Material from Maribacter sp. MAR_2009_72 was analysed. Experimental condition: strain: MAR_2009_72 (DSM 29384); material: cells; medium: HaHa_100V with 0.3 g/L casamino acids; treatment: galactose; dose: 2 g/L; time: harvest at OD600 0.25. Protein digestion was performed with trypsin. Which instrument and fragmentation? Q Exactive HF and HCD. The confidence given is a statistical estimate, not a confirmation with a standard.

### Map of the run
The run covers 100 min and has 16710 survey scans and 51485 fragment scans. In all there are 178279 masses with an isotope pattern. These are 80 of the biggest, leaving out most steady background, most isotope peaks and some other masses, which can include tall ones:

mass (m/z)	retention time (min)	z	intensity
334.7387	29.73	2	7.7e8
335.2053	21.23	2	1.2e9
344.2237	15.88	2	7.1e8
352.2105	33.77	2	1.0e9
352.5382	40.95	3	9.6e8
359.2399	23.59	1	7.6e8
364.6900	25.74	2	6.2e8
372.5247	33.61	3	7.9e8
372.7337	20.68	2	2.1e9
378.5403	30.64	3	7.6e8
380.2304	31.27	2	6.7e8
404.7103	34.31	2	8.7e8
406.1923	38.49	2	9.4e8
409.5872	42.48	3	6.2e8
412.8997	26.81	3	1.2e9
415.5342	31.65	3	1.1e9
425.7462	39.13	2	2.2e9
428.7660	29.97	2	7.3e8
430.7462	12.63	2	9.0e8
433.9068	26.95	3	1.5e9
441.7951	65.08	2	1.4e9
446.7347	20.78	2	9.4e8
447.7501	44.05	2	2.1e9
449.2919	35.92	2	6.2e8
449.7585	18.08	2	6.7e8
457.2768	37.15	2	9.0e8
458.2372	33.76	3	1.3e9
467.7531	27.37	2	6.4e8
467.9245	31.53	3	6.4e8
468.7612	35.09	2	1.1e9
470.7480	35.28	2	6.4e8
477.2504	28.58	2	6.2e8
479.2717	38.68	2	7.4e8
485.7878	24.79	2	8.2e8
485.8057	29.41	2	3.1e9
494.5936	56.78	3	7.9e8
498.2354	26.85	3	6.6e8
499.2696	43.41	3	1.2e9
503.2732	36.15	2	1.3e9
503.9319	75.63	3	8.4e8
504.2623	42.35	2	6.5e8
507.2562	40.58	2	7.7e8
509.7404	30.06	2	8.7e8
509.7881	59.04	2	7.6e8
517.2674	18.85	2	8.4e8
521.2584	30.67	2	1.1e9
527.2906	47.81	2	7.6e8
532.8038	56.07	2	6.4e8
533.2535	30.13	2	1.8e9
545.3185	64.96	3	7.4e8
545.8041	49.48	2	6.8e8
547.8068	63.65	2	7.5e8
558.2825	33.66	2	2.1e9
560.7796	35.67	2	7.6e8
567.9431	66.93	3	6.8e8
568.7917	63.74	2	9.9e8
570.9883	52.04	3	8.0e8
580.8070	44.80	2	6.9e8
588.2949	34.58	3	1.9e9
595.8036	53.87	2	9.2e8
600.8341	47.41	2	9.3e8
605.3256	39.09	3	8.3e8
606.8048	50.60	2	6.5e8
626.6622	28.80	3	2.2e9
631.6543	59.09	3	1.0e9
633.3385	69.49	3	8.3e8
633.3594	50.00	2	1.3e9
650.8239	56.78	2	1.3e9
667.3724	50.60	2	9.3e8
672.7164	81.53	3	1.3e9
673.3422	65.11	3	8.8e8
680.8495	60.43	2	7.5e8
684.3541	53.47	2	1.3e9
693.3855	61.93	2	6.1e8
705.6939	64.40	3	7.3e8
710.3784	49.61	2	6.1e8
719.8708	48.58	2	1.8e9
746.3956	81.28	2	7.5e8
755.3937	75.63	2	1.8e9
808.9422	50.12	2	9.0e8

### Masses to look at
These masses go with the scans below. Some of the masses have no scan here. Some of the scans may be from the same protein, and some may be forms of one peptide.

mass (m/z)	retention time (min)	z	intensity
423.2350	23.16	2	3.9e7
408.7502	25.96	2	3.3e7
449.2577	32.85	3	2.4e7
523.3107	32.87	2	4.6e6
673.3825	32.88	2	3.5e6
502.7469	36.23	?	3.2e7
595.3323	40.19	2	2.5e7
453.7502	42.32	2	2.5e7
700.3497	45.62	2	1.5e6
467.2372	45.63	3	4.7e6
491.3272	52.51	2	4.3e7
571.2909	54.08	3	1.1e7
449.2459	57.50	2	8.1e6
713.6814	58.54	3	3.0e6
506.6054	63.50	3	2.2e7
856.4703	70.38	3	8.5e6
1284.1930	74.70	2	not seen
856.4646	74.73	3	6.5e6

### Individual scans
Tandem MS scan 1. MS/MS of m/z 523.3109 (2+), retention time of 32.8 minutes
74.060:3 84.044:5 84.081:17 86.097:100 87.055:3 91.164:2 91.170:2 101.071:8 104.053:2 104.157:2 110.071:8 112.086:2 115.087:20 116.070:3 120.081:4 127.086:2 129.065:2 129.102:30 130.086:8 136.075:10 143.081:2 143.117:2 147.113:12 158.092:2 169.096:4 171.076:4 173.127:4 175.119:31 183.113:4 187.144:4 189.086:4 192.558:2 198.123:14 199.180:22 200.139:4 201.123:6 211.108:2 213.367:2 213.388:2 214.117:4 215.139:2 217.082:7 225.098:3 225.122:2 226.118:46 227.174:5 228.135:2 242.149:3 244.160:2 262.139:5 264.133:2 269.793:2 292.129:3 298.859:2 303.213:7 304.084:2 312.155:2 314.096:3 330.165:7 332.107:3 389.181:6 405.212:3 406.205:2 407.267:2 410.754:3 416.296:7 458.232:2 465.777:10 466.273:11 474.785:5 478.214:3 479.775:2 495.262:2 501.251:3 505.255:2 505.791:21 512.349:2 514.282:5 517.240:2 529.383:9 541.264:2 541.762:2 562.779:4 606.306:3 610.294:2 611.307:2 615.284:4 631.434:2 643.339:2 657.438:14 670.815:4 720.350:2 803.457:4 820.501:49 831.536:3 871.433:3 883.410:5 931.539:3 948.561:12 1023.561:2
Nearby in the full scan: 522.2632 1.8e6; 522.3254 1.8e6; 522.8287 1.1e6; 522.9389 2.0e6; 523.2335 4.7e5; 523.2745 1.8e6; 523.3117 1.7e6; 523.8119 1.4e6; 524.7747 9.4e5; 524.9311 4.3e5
Top hit: PQYQLLKR
Assignment confidence: very high
Lower-ranked matches: none in contention
Fragment matches:
86.097,imm. L/I
820.501,y6
226.118,b2
175.119,y1
199.180,internal LL-CO
84.081,imm. K-NH3
657.438,y5
198.123,a2
948.561,y7
466.273,y7-NH3²⁺
136.075,imm. Y
529.383,y4
101.071,imm. Q
416.296,y3
303.213,y2
389.181,b3
474.785,y7²⁺
227.174,internal LL
84.044,imm. Q-NH3
931.539,y7-NH3
405.212,internal YQL
292.129,internal QY
410.754,y6²⁺
242.149,internal QL
158.092,y1-NH3
517.240,b4
512.349,y4-NH3
264.133,internal QY-CO
112.086,imm. R-NH3

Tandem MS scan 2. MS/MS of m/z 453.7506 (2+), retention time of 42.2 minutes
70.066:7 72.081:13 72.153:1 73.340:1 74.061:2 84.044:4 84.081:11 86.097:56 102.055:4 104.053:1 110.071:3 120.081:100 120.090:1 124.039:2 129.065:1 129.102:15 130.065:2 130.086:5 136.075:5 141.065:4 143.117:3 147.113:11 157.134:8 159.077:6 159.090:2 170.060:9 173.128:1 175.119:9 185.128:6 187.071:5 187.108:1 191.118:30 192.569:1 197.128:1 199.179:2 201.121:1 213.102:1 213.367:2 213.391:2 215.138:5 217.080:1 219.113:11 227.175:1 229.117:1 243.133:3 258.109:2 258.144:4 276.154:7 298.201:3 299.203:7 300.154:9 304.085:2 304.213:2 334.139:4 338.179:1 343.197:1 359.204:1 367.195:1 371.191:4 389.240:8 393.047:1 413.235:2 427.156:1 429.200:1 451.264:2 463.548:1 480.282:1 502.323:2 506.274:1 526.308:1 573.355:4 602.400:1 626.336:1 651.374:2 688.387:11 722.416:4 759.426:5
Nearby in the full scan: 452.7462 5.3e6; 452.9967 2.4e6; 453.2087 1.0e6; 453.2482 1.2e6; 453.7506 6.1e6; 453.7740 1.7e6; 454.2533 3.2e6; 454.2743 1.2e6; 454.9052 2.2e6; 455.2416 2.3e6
Top hit: FADAILEK
Assignment confidence: very high
Lower-ranked matches: none in contention
Fragment matches:
120.081,imm. F
86.097,imm. L/I
191.118,a2
129.102,y1-H2O
688.387,y6
147.113,y1
219.113,b2
84.081,imm. K-NH3
300.154,internal DAI
389.240,y3
157.134,internal AI-CO
276.154,y2
185.128,internal AI
159.077,internal AD-CO
759.426,y7
215.138,internal LE-CO
130.086,y1-NH3
187.071,internal AD
258.144,y2-H2O
102.055,imm. E
334.139,b3
573.355,y5
84.044,imm. E-H2O
371.191,internal ADAI
243.133,internal LE
502.323,y4
199.179,internal IL-CO
258.109,internal ADA
227.175,internal IL

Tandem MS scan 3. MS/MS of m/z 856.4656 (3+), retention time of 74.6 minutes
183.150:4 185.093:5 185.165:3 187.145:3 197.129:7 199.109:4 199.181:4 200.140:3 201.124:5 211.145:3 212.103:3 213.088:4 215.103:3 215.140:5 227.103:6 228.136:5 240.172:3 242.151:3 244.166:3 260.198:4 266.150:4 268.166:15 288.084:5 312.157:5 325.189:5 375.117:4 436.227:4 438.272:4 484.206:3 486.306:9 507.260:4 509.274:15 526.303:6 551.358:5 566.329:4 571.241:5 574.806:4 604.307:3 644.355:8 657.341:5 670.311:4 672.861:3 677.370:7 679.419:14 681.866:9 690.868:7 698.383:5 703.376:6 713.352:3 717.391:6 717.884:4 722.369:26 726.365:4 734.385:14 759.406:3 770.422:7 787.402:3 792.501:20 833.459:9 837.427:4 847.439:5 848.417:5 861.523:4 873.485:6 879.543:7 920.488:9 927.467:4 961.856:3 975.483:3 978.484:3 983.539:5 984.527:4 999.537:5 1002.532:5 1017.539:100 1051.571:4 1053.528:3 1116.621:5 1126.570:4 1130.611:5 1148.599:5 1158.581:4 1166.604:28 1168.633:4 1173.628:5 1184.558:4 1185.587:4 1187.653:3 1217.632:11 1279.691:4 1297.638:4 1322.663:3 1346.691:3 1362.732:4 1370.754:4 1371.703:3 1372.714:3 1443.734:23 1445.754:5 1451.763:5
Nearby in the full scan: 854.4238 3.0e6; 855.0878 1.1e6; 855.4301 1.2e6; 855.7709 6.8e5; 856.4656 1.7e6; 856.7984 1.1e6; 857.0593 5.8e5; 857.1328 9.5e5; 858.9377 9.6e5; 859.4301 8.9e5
Top hit: LPVQLQISN[Deamidated]GDITAVPSVGGLATGMK
Assignment confidence: high
Lower-ranked matches: none in contention
Fragment matches:
1017.539,y11
1166.604,b11
792.501,b7
509.274,y11²⁺
268.166,internal AVP
679.419,b6
734.385,y8
920.488,y10
833.459,y9
197.129,internal PV
677.370,y7
879.543,b8
551.358,b5
288.084,internal N[Deamidated]GD
1116.621,y12
201.124,internal IS
185.093,internal PS
325.189,internal PVQ
215.140,internal IT
1451.763,b14
999.537,y11-H2O
228.136,internal VQ
1148.599,b11-H2O
861.523,b8-H2O
1362.732,b13-H2O
375.117,internal SN[Deamidated]GD
183.150,a2
438.272,b4
507.260,y5
566.329,internal PVQLQ
436.227,y4
1279.691,b12
1051.571,b10
242.151,internal QL
211.145,b2
1187.653,y13
787.402,y17²⁺
200.140,internal VQ-CO
187.145,internal IT-CO

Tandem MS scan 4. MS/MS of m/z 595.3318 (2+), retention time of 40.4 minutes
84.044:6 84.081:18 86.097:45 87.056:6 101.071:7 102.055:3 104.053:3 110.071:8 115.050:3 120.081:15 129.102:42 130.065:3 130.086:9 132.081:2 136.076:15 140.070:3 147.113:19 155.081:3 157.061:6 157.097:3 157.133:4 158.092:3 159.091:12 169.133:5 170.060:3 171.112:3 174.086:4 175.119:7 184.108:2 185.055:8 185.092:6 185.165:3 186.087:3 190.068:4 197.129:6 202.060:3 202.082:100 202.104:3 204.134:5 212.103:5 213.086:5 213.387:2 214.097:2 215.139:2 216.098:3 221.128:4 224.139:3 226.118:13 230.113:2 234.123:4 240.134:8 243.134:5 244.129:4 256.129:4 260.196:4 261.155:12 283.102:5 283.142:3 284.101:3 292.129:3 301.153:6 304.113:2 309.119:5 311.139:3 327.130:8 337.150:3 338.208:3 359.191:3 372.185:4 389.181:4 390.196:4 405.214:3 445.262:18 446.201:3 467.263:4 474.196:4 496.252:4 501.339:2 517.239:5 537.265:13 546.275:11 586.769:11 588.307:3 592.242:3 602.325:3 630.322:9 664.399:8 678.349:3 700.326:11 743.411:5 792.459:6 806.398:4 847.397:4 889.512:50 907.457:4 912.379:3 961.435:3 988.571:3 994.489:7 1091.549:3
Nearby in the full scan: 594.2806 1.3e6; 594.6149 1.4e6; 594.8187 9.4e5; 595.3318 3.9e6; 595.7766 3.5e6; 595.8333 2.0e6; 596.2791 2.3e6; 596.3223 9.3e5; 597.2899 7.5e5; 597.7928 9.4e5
Top hit: SNVPQYQLLK
Assignment confidence: very high
Lower-ranked matches: none in contention
Fragment matches:
202.082,b2
889.512,y7
86.097,imm. L/I
129.102,y1-H2O
147.113,y1
84.081,imm. K-NH3
445.262,y7²⁺
136.076,imm. Y
630.322,internal PQYQL
130.086,y1-NH3
185.055,b2-NH3
664.399,y5
101.071,imm. Q
84.044,imm. Q-NH3
792.459,y6
301.153,b3
87.056,imm. N
517.239,internal PQYQ
743.411,internal PQYQLL
174.086,a2
389.181,internal PQY
260.196,y2
283.142,b3-H2O
988.571,y8
405.214,internal YQL
501.339,y4
Likely also present: QTNFYFENK (2+), giving b2 230.113, y2 261.155, y3 390.196, y4 537.265, y5 700.326, y6 847.397, y7 961.435

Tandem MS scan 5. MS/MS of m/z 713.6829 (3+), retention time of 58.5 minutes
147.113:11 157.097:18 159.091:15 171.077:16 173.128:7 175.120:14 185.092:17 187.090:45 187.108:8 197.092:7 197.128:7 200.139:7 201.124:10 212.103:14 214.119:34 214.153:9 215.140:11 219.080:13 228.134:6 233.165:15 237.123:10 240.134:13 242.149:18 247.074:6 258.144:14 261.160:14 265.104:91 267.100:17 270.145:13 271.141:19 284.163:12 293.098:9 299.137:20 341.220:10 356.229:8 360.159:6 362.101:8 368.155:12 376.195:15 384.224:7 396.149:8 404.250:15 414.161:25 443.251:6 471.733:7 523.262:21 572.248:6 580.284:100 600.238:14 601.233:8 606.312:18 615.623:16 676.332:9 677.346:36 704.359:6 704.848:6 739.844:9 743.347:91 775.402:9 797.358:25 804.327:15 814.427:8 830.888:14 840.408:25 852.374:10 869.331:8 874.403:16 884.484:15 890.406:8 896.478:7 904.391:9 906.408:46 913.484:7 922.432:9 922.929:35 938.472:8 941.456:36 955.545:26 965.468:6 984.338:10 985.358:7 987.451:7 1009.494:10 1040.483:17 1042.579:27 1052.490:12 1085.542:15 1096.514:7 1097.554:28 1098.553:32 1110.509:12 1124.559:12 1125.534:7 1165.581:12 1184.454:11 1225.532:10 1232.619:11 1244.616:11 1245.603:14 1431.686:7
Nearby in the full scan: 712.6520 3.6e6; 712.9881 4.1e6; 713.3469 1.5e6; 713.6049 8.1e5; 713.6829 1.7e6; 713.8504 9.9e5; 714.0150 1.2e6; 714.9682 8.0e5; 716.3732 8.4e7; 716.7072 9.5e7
Top hit: VNLTEKEVDGFYYGFSNR picked at isotope +1
Assignment confidence: very high
Lower-ranked matches: none in contention
Fragment matches:
580.284,y5
743.347,y6
906.408,y7
214.119,b2
523.262,y4
376.195,y3
1085.542,b10
175.120,y1
1110.509,y9
1232.619,b11
1225.532,y10
814.427,b7
197.092,b2-NH3
896.478,b8-NH3
913.484,b8

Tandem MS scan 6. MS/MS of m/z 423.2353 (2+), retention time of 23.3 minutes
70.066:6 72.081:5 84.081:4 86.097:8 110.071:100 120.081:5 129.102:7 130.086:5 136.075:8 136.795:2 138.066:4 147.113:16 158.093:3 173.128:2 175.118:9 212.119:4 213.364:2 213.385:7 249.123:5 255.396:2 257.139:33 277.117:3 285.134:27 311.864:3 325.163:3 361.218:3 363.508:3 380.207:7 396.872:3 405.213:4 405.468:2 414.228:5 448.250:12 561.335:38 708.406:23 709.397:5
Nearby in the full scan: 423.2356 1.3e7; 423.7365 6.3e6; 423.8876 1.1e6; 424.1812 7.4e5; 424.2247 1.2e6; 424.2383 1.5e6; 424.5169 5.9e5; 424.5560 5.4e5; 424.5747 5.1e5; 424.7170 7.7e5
Top hit: HFLSSVR
Assignment confidence: very high
Lower-ranked matches: none in contention
Fragment matches:
110.071,imm. H
561.335,y5
257.139,a2
285.134,b2
708.406,y6
448.250,y4
175.118,y1
86.097,imm. L/I
380.207,b3-H2O
120.081,imm. F
72.081,imm. V
414.228,prec-H2O²⁺
361.218,y3
158.093,y1-NH3

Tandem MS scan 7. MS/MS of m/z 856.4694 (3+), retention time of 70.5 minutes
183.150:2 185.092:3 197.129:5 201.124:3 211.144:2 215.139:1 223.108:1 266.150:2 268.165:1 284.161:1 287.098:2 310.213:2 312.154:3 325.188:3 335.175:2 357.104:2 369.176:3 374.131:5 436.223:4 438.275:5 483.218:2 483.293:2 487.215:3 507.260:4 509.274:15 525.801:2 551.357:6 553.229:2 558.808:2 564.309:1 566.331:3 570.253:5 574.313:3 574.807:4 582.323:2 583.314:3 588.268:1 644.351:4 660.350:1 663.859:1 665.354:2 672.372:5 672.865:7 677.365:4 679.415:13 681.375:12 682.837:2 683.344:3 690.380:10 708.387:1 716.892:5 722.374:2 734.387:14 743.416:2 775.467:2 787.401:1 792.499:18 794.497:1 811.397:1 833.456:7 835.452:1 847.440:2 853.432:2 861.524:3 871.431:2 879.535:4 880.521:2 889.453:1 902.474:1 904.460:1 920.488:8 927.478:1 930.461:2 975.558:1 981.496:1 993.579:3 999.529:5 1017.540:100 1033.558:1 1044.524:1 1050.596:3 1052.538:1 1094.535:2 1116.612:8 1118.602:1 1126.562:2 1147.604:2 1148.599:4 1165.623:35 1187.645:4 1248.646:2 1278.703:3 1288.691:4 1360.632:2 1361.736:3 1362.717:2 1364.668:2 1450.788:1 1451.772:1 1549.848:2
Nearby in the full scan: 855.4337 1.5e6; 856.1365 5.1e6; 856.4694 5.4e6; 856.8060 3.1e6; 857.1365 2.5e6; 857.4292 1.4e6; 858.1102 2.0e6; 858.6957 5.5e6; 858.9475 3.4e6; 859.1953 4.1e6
Top hit: LPVQLQISNGDITAVPSVGGLATGMK picked at isotope +1
Assignment confidence: high
Lower-ranked matches: none in contention
Fragment matches:
1017.540,y11
1165.623,b11
792.499,b7
509.274,y11²⁺
734.387,y8
679.415,b6
1116.612,y12
920.488,y10
833.456,y9
551.357,b5
999.529,y11-H2O
197.129,internal PV
374.131,internal SNGD
438.275,b4
677.365,y7
436.223,y4
1148.599,b11-NH3
507.260,y5
1288.691,y14
879.535,b8
1187.645,y13
185.092,internal PS
993.579,b9
1278.703,b12
201.124,internal IS
1361.736,b13-H2O
566.331,internal PVQLQ
861.524,b8-H2O
325.188,internal PVQ
1050.596,b10
266.150,internal VPS-H2O
287.098,internal NGD
310.213,b3
211.144,b2
1362.717,b13-NH3
335.175,y3
1147.604,b11-H2O
483.293,internal QLQI
183.150,a2
1549.848,b15
775.467,b7-NH3
558.808,y12²⁺
215.139,internal IT
268.165,internal AVP
902.474,y10-H2O
975.558,b9-H2O
284.161,internal VPS
1450.788,b14

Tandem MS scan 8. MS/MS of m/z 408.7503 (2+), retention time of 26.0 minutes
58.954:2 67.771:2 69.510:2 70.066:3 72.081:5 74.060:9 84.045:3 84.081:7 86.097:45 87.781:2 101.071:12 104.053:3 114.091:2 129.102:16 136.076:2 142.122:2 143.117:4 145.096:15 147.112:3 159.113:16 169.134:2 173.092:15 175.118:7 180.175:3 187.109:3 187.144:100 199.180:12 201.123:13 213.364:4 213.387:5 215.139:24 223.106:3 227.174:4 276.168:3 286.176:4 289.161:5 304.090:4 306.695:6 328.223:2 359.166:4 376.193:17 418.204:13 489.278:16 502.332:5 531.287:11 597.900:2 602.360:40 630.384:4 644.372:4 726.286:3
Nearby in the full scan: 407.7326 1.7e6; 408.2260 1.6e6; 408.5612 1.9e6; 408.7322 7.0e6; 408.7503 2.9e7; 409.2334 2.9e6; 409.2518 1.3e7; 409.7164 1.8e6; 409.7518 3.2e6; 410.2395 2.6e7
Top hit: TIIISNR
Assignment confidence: moderate
Lower-ranked matches: none in contention
Fragment matches:
187.144,a2
86.097,imm. L/I
602.360,y5
215.139,b2
376.193,y3
489.278,y4
201.123,internal IS
199.180,internal II-CO
74.060,a1
175.118,y1
289.161,y2
359.166,y3-NH3
227.174,internal II
328.223,b3
Likely also present: TALLEGGR (2+), giving b2 173.092, b3 286.176, y4 418.204, y5 531.287, y6 644.372

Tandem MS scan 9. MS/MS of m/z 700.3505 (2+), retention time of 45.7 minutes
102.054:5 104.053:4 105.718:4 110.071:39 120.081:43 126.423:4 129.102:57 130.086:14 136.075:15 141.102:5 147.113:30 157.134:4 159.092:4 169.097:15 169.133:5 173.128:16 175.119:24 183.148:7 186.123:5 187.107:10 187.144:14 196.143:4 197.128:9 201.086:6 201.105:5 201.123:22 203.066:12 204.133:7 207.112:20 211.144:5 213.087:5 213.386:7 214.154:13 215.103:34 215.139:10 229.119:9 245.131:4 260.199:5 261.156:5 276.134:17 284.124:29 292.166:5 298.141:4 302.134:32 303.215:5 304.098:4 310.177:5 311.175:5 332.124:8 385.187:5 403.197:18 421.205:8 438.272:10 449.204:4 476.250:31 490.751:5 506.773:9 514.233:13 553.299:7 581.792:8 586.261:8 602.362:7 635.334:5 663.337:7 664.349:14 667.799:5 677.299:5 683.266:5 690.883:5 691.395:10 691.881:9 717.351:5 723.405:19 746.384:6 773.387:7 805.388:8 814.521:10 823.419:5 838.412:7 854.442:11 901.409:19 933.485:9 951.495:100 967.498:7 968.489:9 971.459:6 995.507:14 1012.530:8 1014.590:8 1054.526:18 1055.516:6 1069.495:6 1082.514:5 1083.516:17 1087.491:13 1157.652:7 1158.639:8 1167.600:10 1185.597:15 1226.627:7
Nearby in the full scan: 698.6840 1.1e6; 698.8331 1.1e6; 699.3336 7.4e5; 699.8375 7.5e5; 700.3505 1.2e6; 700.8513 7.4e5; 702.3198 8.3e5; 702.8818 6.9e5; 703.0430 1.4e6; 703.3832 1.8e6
Top hit: VDSFPMGIDYKK
Assignment confidence: very high
Lower-ranked matches: none in contention
Fragment matches:
951.495,y8
129.102,y1-H2O
120.081,imm. F
215.103,b2
302.134,b3
476.250,y8²⁺
147.113,y1
284.124,b3-H2O
723.405,y6
1185.597,y10
136.075,imm. Y
130.086,y1-NH3
514.233,internal PMGID
854.442,y7
1167.600,y10-H2O
438.272,y3
187.107,a2
933.485,y8-H2O
421.205,a4
553.299,y4
677.299,b6
104.053,imm. M
449.204,b4

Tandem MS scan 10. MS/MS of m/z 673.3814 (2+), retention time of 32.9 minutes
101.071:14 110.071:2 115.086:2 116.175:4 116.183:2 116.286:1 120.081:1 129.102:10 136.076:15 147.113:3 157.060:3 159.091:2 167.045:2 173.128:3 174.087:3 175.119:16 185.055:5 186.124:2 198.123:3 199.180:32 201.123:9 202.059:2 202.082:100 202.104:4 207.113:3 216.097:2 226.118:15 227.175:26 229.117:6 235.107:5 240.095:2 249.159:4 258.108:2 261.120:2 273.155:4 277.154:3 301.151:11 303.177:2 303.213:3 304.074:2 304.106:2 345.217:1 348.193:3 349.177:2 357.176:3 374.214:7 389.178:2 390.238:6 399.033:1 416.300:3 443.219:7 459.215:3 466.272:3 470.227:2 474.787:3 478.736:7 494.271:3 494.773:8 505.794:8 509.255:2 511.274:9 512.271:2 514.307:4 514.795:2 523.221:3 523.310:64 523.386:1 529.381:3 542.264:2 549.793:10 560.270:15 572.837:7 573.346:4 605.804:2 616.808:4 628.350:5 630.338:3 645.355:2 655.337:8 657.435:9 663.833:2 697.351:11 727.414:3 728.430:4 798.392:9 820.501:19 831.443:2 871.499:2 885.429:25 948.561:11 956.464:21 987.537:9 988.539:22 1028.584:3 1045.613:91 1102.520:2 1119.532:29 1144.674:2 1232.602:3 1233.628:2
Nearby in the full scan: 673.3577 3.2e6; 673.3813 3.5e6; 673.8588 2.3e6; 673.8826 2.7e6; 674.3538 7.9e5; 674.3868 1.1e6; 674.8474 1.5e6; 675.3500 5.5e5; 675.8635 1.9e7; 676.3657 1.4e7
Against scan 4, the neutral mass is about 156.10 Da heavier. The peaks in common include scan 4's b2 and b3. Moved by the same mass: that scan's y1 to 303.213 (y2 here), y2 to 416.300 (y3 here), y4 to 657.435 (y5 here), y5 to 820.501 (y6 here), y6 to 948.561 (y7 here).
Top hit: SNVPQYQLLKR
Assignment confidence: very high
Lower-ranked matches: none in contention
Fragment matches:
202.082,b2
1045.613,y8
523.310,y8²⁺
820.501,y6
175.119,y1
226.118,internal PQ
136.076,imm. Y
101.071,imm. Q
948.561,y7
301.151,b3
657.435,y5
572.837,y9²⁺
185.055,b2-NH3
273.155,a3
529.381,y4
474.787,y7²⁺
1028.584,y8-NH3
303.213,y2
198.123,internal PQ-CO
174.087,a2
416.300,y3
466.272,y7-NH3²⁺
1144.674,y9
514.795,y8-NH3²⁺
Likely also present: ILYASTWHAQR (2+), giving b2 227.175, y2 303.177, y3 374.214, b3 390.238, y4 511.274, y5 697.351, y7 885.429, y8 956.464, y9 1119.532

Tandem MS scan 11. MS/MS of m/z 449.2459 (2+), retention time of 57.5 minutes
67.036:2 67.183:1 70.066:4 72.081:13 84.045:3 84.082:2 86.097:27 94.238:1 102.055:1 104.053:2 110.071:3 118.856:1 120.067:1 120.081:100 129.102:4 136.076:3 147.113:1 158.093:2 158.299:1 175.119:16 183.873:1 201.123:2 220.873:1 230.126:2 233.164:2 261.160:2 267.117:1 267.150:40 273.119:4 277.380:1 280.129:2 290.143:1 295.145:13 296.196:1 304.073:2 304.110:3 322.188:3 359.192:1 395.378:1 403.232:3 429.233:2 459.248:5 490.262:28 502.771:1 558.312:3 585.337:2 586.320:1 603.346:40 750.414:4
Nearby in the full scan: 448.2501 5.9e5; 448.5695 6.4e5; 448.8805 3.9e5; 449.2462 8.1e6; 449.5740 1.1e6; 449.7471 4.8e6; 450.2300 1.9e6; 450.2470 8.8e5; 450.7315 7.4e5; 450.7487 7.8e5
Top hit: FFLSIDR
Assignment confidence: very high
Lower-ranked matches: none in contention
Fragment matches:
120.081,imm. F
267.150,a2
603.346,y5
490.262,y4
86.097,imm. L/I
175.119,y1
295.145,b2
750.414,y6
273.119,y2-NH3
403.232,y3
233.164,internal FL-CO
429.233,internal LSID
585.337,y5-H2O
158.093,y1-NH3
201.123,internal LS
261.160,internal FL
586.320,y5-NH3
290.143,y2

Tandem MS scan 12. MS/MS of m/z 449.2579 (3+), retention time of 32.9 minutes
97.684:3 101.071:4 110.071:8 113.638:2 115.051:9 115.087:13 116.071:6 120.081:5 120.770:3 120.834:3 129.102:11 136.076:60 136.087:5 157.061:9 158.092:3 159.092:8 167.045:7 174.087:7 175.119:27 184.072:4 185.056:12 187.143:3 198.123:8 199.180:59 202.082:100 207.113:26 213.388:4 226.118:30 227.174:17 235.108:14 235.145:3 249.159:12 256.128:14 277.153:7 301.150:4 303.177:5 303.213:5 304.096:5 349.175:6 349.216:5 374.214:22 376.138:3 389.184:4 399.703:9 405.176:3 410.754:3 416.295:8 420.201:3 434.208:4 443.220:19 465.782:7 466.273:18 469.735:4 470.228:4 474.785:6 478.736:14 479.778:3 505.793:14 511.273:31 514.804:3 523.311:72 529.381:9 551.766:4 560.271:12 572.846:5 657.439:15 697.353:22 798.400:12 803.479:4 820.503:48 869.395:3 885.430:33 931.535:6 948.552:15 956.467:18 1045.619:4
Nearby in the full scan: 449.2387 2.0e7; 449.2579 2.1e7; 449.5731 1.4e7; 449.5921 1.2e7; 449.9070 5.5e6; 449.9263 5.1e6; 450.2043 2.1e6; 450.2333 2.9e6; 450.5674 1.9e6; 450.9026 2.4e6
The same neutral mass as scan 10, at another charge and at about the same time. Shared peaks include that scan's y4, y5, y6, y7, y7²⁺, y8, y8²⁺ and y9²⁺.
Top hit: SNVPQYQLLKR
Assignment confidence: very high
Lower-ranked matches: none in contention
Fragment matches:
202.082,b2
523.311,y8²⁺
136.076,imm. Y
820.503,y6
226.118,internal PQ
175.119,y1
466.273,y7-NH3²⁺
948.552,y7
657.439,y5
185.056,b2-NH3
529.381,y4
416.295,y3
198.123,internal PQ-CO
174.087,a2
474.785,y7²⁺
931.535,y7-NH3
572.846,y9²⁺
303.213,y2
1045.619,y8
803.479,y6-NH3
389.184,internal PQY
301.150,b3
184.072,b2-H2O
101.071,imm. Q
410.754,y6²⁺
158.092,y1-NH3
Likely also present: ILYASTWHAQR (3+), giving b2 227.174, y2 303.177, y3 374.214, y4 511.273, y5 697.353, y6 798.400, y7 885.430, y8 956.467

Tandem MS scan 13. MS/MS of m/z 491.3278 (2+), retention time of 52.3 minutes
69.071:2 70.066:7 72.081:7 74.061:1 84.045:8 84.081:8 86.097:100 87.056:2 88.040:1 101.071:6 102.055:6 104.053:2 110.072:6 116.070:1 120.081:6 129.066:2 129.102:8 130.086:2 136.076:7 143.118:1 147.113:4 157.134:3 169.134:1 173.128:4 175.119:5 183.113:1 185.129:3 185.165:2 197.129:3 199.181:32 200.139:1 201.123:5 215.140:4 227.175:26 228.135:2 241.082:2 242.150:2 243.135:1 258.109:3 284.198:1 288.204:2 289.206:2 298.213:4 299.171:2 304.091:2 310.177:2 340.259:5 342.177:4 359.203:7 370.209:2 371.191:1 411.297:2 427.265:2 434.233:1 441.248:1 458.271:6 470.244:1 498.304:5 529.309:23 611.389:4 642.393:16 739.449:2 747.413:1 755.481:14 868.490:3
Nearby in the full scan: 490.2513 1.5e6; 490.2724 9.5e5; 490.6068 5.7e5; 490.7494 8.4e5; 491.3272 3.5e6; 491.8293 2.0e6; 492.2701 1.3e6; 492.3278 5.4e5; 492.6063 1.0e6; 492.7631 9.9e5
Top hit: LIILAVPSR
Assignment confidence: very high
Lower-ranked matches: none in contention
Fragment matches:
86.097,imm. L/I
199.181,a2
227.175,b2
529.309,y5
642.393,y6
755.481,y7
72.081,imm. V
359.203,y3
70.066,imm. P
458.271,y4
340.259,b3
175.119,y1
342.177,y3-NH3
298.213,internal ILA
157.134,internal LA-CO
197.129,internal VP
185.129,internal LA
411.297,internal IILA
169.134,internal VP-CO
441.248,y4-NH3
284.198,internal LAV

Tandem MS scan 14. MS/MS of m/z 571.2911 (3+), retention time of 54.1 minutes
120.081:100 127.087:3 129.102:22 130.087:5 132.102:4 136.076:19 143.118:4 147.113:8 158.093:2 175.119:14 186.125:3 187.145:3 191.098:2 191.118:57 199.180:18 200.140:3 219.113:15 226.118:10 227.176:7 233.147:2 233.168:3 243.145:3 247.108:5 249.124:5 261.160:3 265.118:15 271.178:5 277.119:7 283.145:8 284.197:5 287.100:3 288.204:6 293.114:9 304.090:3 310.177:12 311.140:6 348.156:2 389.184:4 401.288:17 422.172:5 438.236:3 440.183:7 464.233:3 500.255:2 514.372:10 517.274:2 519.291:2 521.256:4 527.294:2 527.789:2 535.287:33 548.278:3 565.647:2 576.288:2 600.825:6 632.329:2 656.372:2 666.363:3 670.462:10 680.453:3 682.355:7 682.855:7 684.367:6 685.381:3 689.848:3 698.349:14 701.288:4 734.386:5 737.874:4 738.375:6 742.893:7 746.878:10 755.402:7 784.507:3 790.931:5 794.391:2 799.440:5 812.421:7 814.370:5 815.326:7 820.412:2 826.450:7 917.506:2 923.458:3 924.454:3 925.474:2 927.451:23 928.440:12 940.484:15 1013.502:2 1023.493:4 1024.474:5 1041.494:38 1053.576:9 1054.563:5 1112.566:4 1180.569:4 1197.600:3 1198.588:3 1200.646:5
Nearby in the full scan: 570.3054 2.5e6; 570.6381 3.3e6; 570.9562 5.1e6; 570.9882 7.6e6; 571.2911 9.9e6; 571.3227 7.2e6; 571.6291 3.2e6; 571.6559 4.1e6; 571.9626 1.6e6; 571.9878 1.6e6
Top hit: AFEYFLNKYPQYK picked at isotope +1
Assignment confidence: very high
Lower-ranked matches: none in contention
Fragment matches:
120.081,imm. F
191.118,a2
535.287,y4
129.102,y1-H2O
136.076,imm. Y
219.113,b2
265.118,internal EY-CO
940.484,y7
698.349,y5
310.177,y2
226.118,internal PQ
746.878,y11²⁺
293.114,internal EY
1053.576,y8
147.113,y1
283.145,internal YF-CO
682.855,y10²⁺+i
682.355,y10²⁺
440.183,internal FEY
277.119,internal FE
826.450,y6
311.140,internal YF
738.375,y11-H2O²⁺+i
600.825,y9²⁺
422.172,internal FEY-H2O
249.124,internal FE-CO
130.087,y1-NH3
1200.646,y9
389.184,internal YPQ
737.874,y11-H2O²⁺
243.145,internal NK
261.160,internal FL
924.454,y7-NH3+i
923.458,y7-NH3
438.236,y3
527.294,y8²⁺
519.291,internal LNKY
517.274,y4-H2O
348.156,b3
1013.502,b8
820.412,y12²⁺

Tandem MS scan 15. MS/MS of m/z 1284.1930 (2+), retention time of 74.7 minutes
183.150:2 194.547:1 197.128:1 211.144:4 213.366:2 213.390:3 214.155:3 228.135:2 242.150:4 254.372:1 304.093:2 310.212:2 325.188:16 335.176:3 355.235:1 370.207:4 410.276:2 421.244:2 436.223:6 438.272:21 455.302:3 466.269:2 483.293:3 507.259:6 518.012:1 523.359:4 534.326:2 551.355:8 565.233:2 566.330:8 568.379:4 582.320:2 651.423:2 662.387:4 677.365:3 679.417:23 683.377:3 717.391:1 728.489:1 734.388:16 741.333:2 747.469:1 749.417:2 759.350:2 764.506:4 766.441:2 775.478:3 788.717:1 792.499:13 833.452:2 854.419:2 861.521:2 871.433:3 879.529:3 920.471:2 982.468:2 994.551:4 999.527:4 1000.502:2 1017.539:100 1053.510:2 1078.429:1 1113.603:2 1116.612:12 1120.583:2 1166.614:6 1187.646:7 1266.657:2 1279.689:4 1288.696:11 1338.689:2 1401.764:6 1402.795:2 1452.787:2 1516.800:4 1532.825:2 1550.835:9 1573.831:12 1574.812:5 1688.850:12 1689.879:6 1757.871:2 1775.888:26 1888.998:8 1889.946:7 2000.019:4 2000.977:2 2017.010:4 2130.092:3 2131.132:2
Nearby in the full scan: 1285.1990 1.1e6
Same neutral mass as scan 3, in a different charge state and at about the same time. The peaks in common include scan 3's y5, y7, y8, y9, y10, y11, y12 and y13.
Top hit: LPVQLQISN[Deamidated]GDITAVPSVGGLATGMK
Assignment confidence: very high
Lower-ranked matches: none in contention
Fragment matches:
1017.539,y11
1775.888,y19
679.417,b6
438.272,b4
734.388,y8
325.188,internal PVQ
792.499,b7
1688.850,y18
1116.612,y12
1573.831,y17
1288.696,y14
1550.835,b15
566.330,internal PVQLQ
1888.998,y20
551.355,b5
1187.646,y13
1401.764,y15
1166.614,b11
436.223,y4
507.259,y5
523.359,a5
662.387,b6-NH3
994.551,b9
2017.010,y21
764.506,a7
242.150,internal QL
1516.800,y16
999.527,y11-H2O
1279.689,b12
2000.019,y21-NH3
370.207,internal QLQ
211.144,b2
335.176,y3
214.155,internal QL-CO
2130.092,y22
483.293,internal QLQI
677.365,y7
775.478,b7-NH3
879.529,b8
310.212,b3
1000.502,y11-NH3
410.276,a4
421.244,b4-NH3
1532.825,b15-H2O
228.135,internal VQ
833.452,y9
651.423,a6
1757.871,y19-H2O
861.521,b8-H2O
183.150,a2
920.471,y10
1120.583,y23-H2O²⁺
534.326,b5-NH3
355.235,internal LQI
197.128,internal PV

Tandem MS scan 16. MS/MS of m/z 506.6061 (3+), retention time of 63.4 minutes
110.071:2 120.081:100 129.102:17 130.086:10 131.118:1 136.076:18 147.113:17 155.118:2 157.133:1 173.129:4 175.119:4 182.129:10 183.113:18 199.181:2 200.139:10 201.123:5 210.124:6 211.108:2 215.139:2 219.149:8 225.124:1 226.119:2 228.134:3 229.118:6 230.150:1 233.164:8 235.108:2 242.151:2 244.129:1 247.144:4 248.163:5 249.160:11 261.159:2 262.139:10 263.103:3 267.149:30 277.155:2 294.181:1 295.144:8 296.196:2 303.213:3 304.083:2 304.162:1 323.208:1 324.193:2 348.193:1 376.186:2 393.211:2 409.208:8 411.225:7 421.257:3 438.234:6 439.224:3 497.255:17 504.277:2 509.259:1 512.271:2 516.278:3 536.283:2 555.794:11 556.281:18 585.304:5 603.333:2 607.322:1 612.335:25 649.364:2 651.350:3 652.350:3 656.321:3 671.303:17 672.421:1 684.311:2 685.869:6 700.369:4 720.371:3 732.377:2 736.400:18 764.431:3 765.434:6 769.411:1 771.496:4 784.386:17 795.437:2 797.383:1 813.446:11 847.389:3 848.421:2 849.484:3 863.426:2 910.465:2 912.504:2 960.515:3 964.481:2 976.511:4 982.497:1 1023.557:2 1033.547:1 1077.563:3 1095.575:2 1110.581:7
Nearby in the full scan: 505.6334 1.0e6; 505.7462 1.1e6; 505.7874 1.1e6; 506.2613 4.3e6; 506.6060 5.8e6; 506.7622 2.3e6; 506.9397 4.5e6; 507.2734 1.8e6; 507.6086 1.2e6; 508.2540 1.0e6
Against scan 11, this peptide measures about 620.32 Da heavier. Recurring here: that scan's b2. Shifted by that mass: that scan's y1 to 795.437 (y6 here), y2 to 910.465 (y7 here), y3 to 1023.557 (y8 here), y4 to 1110.581 (y9 here).
Top hit: FFLSIDRLDYTK
Assignment confidence: very high
Lower-ranked matches: none in contention
Fragment matches:
120.081,imm. F
267.149,a2
612.335,y10²⁺
136.076,imm. Y
183.113,internal LS-H2O
147.113,y1
129.102,y1-H2O
555.794,y9²⁺
130.086,y1-NH3
233.164,internal FL-CO
295.144,b2
411.225,y3
1110.581,y9
229.118,internal ID
685.869,y11²⁺
201.123,internal LS
248.163,y2
173.129,internal LS-CO
261.159,internal FL
1023.557,y8
393.211,y3-H2O
910.465,y7
603.333,y10-H2O²⁺
795.437,y6
230.150,y2-H2O
348.193,internal FLS

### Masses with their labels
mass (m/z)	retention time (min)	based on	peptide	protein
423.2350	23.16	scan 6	HFLSSVR	Trehalose 6-phosphate synthase /trehalose 6-phosphatase (A0A1H4THP8)
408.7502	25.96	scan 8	TIIISNR (uncertain)	Trehalose 6-phosphate synthase /trehalose 6-phosphatase (A0A1H4THP8), if the peptide is right
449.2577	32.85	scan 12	SNVPQYQLLKR	Trehalose 6-phosphate synthase /trehalose 6-phosphatase (A0A1H4THP8)
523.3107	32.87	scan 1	PQYQLLKR	Trehalose 6-phosphate synthase /trehalose 6-phosphatase (A0A1H4THP8)
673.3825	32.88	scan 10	SNVPQYQLLKR	Trehalose 6-phosphate synthase /trehalose 6-phosphatase (A0A1H4THP8)
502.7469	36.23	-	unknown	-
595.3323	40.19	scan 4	SNVPQYQLLK	Trehalose 6-phosphate synthase /trehalose 6-phosphatase (A0A1H4THP8)
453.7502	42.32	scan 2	FADAILEK	Trehalose 6-phosphate synthase /trehalose 6-phosphatase (A0A1H4THP8)
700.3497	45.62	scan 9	VDSFPMGIDYKK	Trehalose 6-phosphate synthase /trehalose 6-phosphatase (A0A1H4THP8)
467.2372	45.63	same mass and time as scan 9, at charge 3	VDSFPMGIDYKK	Trehalose 6-phosphate synthase /trehalose 6-phosphatase (A0A1H4THP8)
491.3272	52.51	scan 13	LIILAVPSR	Trehalose 6-phosphate synthase /trehalose 6-phosphatase (A0A1H4THP8)
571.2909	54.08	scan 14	AFEYFLNKYPQYK picked at isotope +1	a variant or close relative of Trehalose 6-phosphate synthase /trehalose 6-phosphatase (A0A1H4THP8)
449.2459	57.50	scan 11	FFLSIDR	Trehalose 6-phosphate synthase /trehalose 6-phosphatase (A0A1H4THP8)
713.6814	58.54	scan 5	VNLTEKEVDGFYYGFSNR picked at isotope +1	Trehalose 6-phosphate synthase /trehalose 6-phosphatase (A0A1H4THP8)
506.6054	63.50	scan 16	FFLSIDRLDYTK	Trehalose 6-phosphate synthase /trehalose 6-phosphatase (A0A1H4THP8)
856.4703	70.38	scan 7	LPVQLQISNGDITAVPSVGGLATGMK picked at isotope +1	Trehalose 6-phosphate synthase /trehalose 6-phosphatase (A0A1H4THP8)
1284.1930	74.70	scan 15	LPVQLQISN[Deamidated]GDITAVPSVGGLATGMK	Trehalose 6-phosphate synthase /trehalose 6-phosphatase (A0A1H4THP8)
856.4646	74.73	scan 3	LPVQLQISN[Deamidated]GDITAVPSVGGLATGMK	Trehalose 6-phosphate synthase /trehalose 6-phosphatase (A0A1H4THP8)

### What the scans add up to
- Scans 1, 2, 3, 4, 5, 6, 7, 9, 10, 11, 12, 13, 14, 15 and 16: 12 peptides of Trehalose 6-phosphate synthase /trehalose 6-phosphatase (SAMN05192540_3473, A0A1H4THP8, Maribacter dokdonensis) or of its close relatives. Scan 8 may belong here too.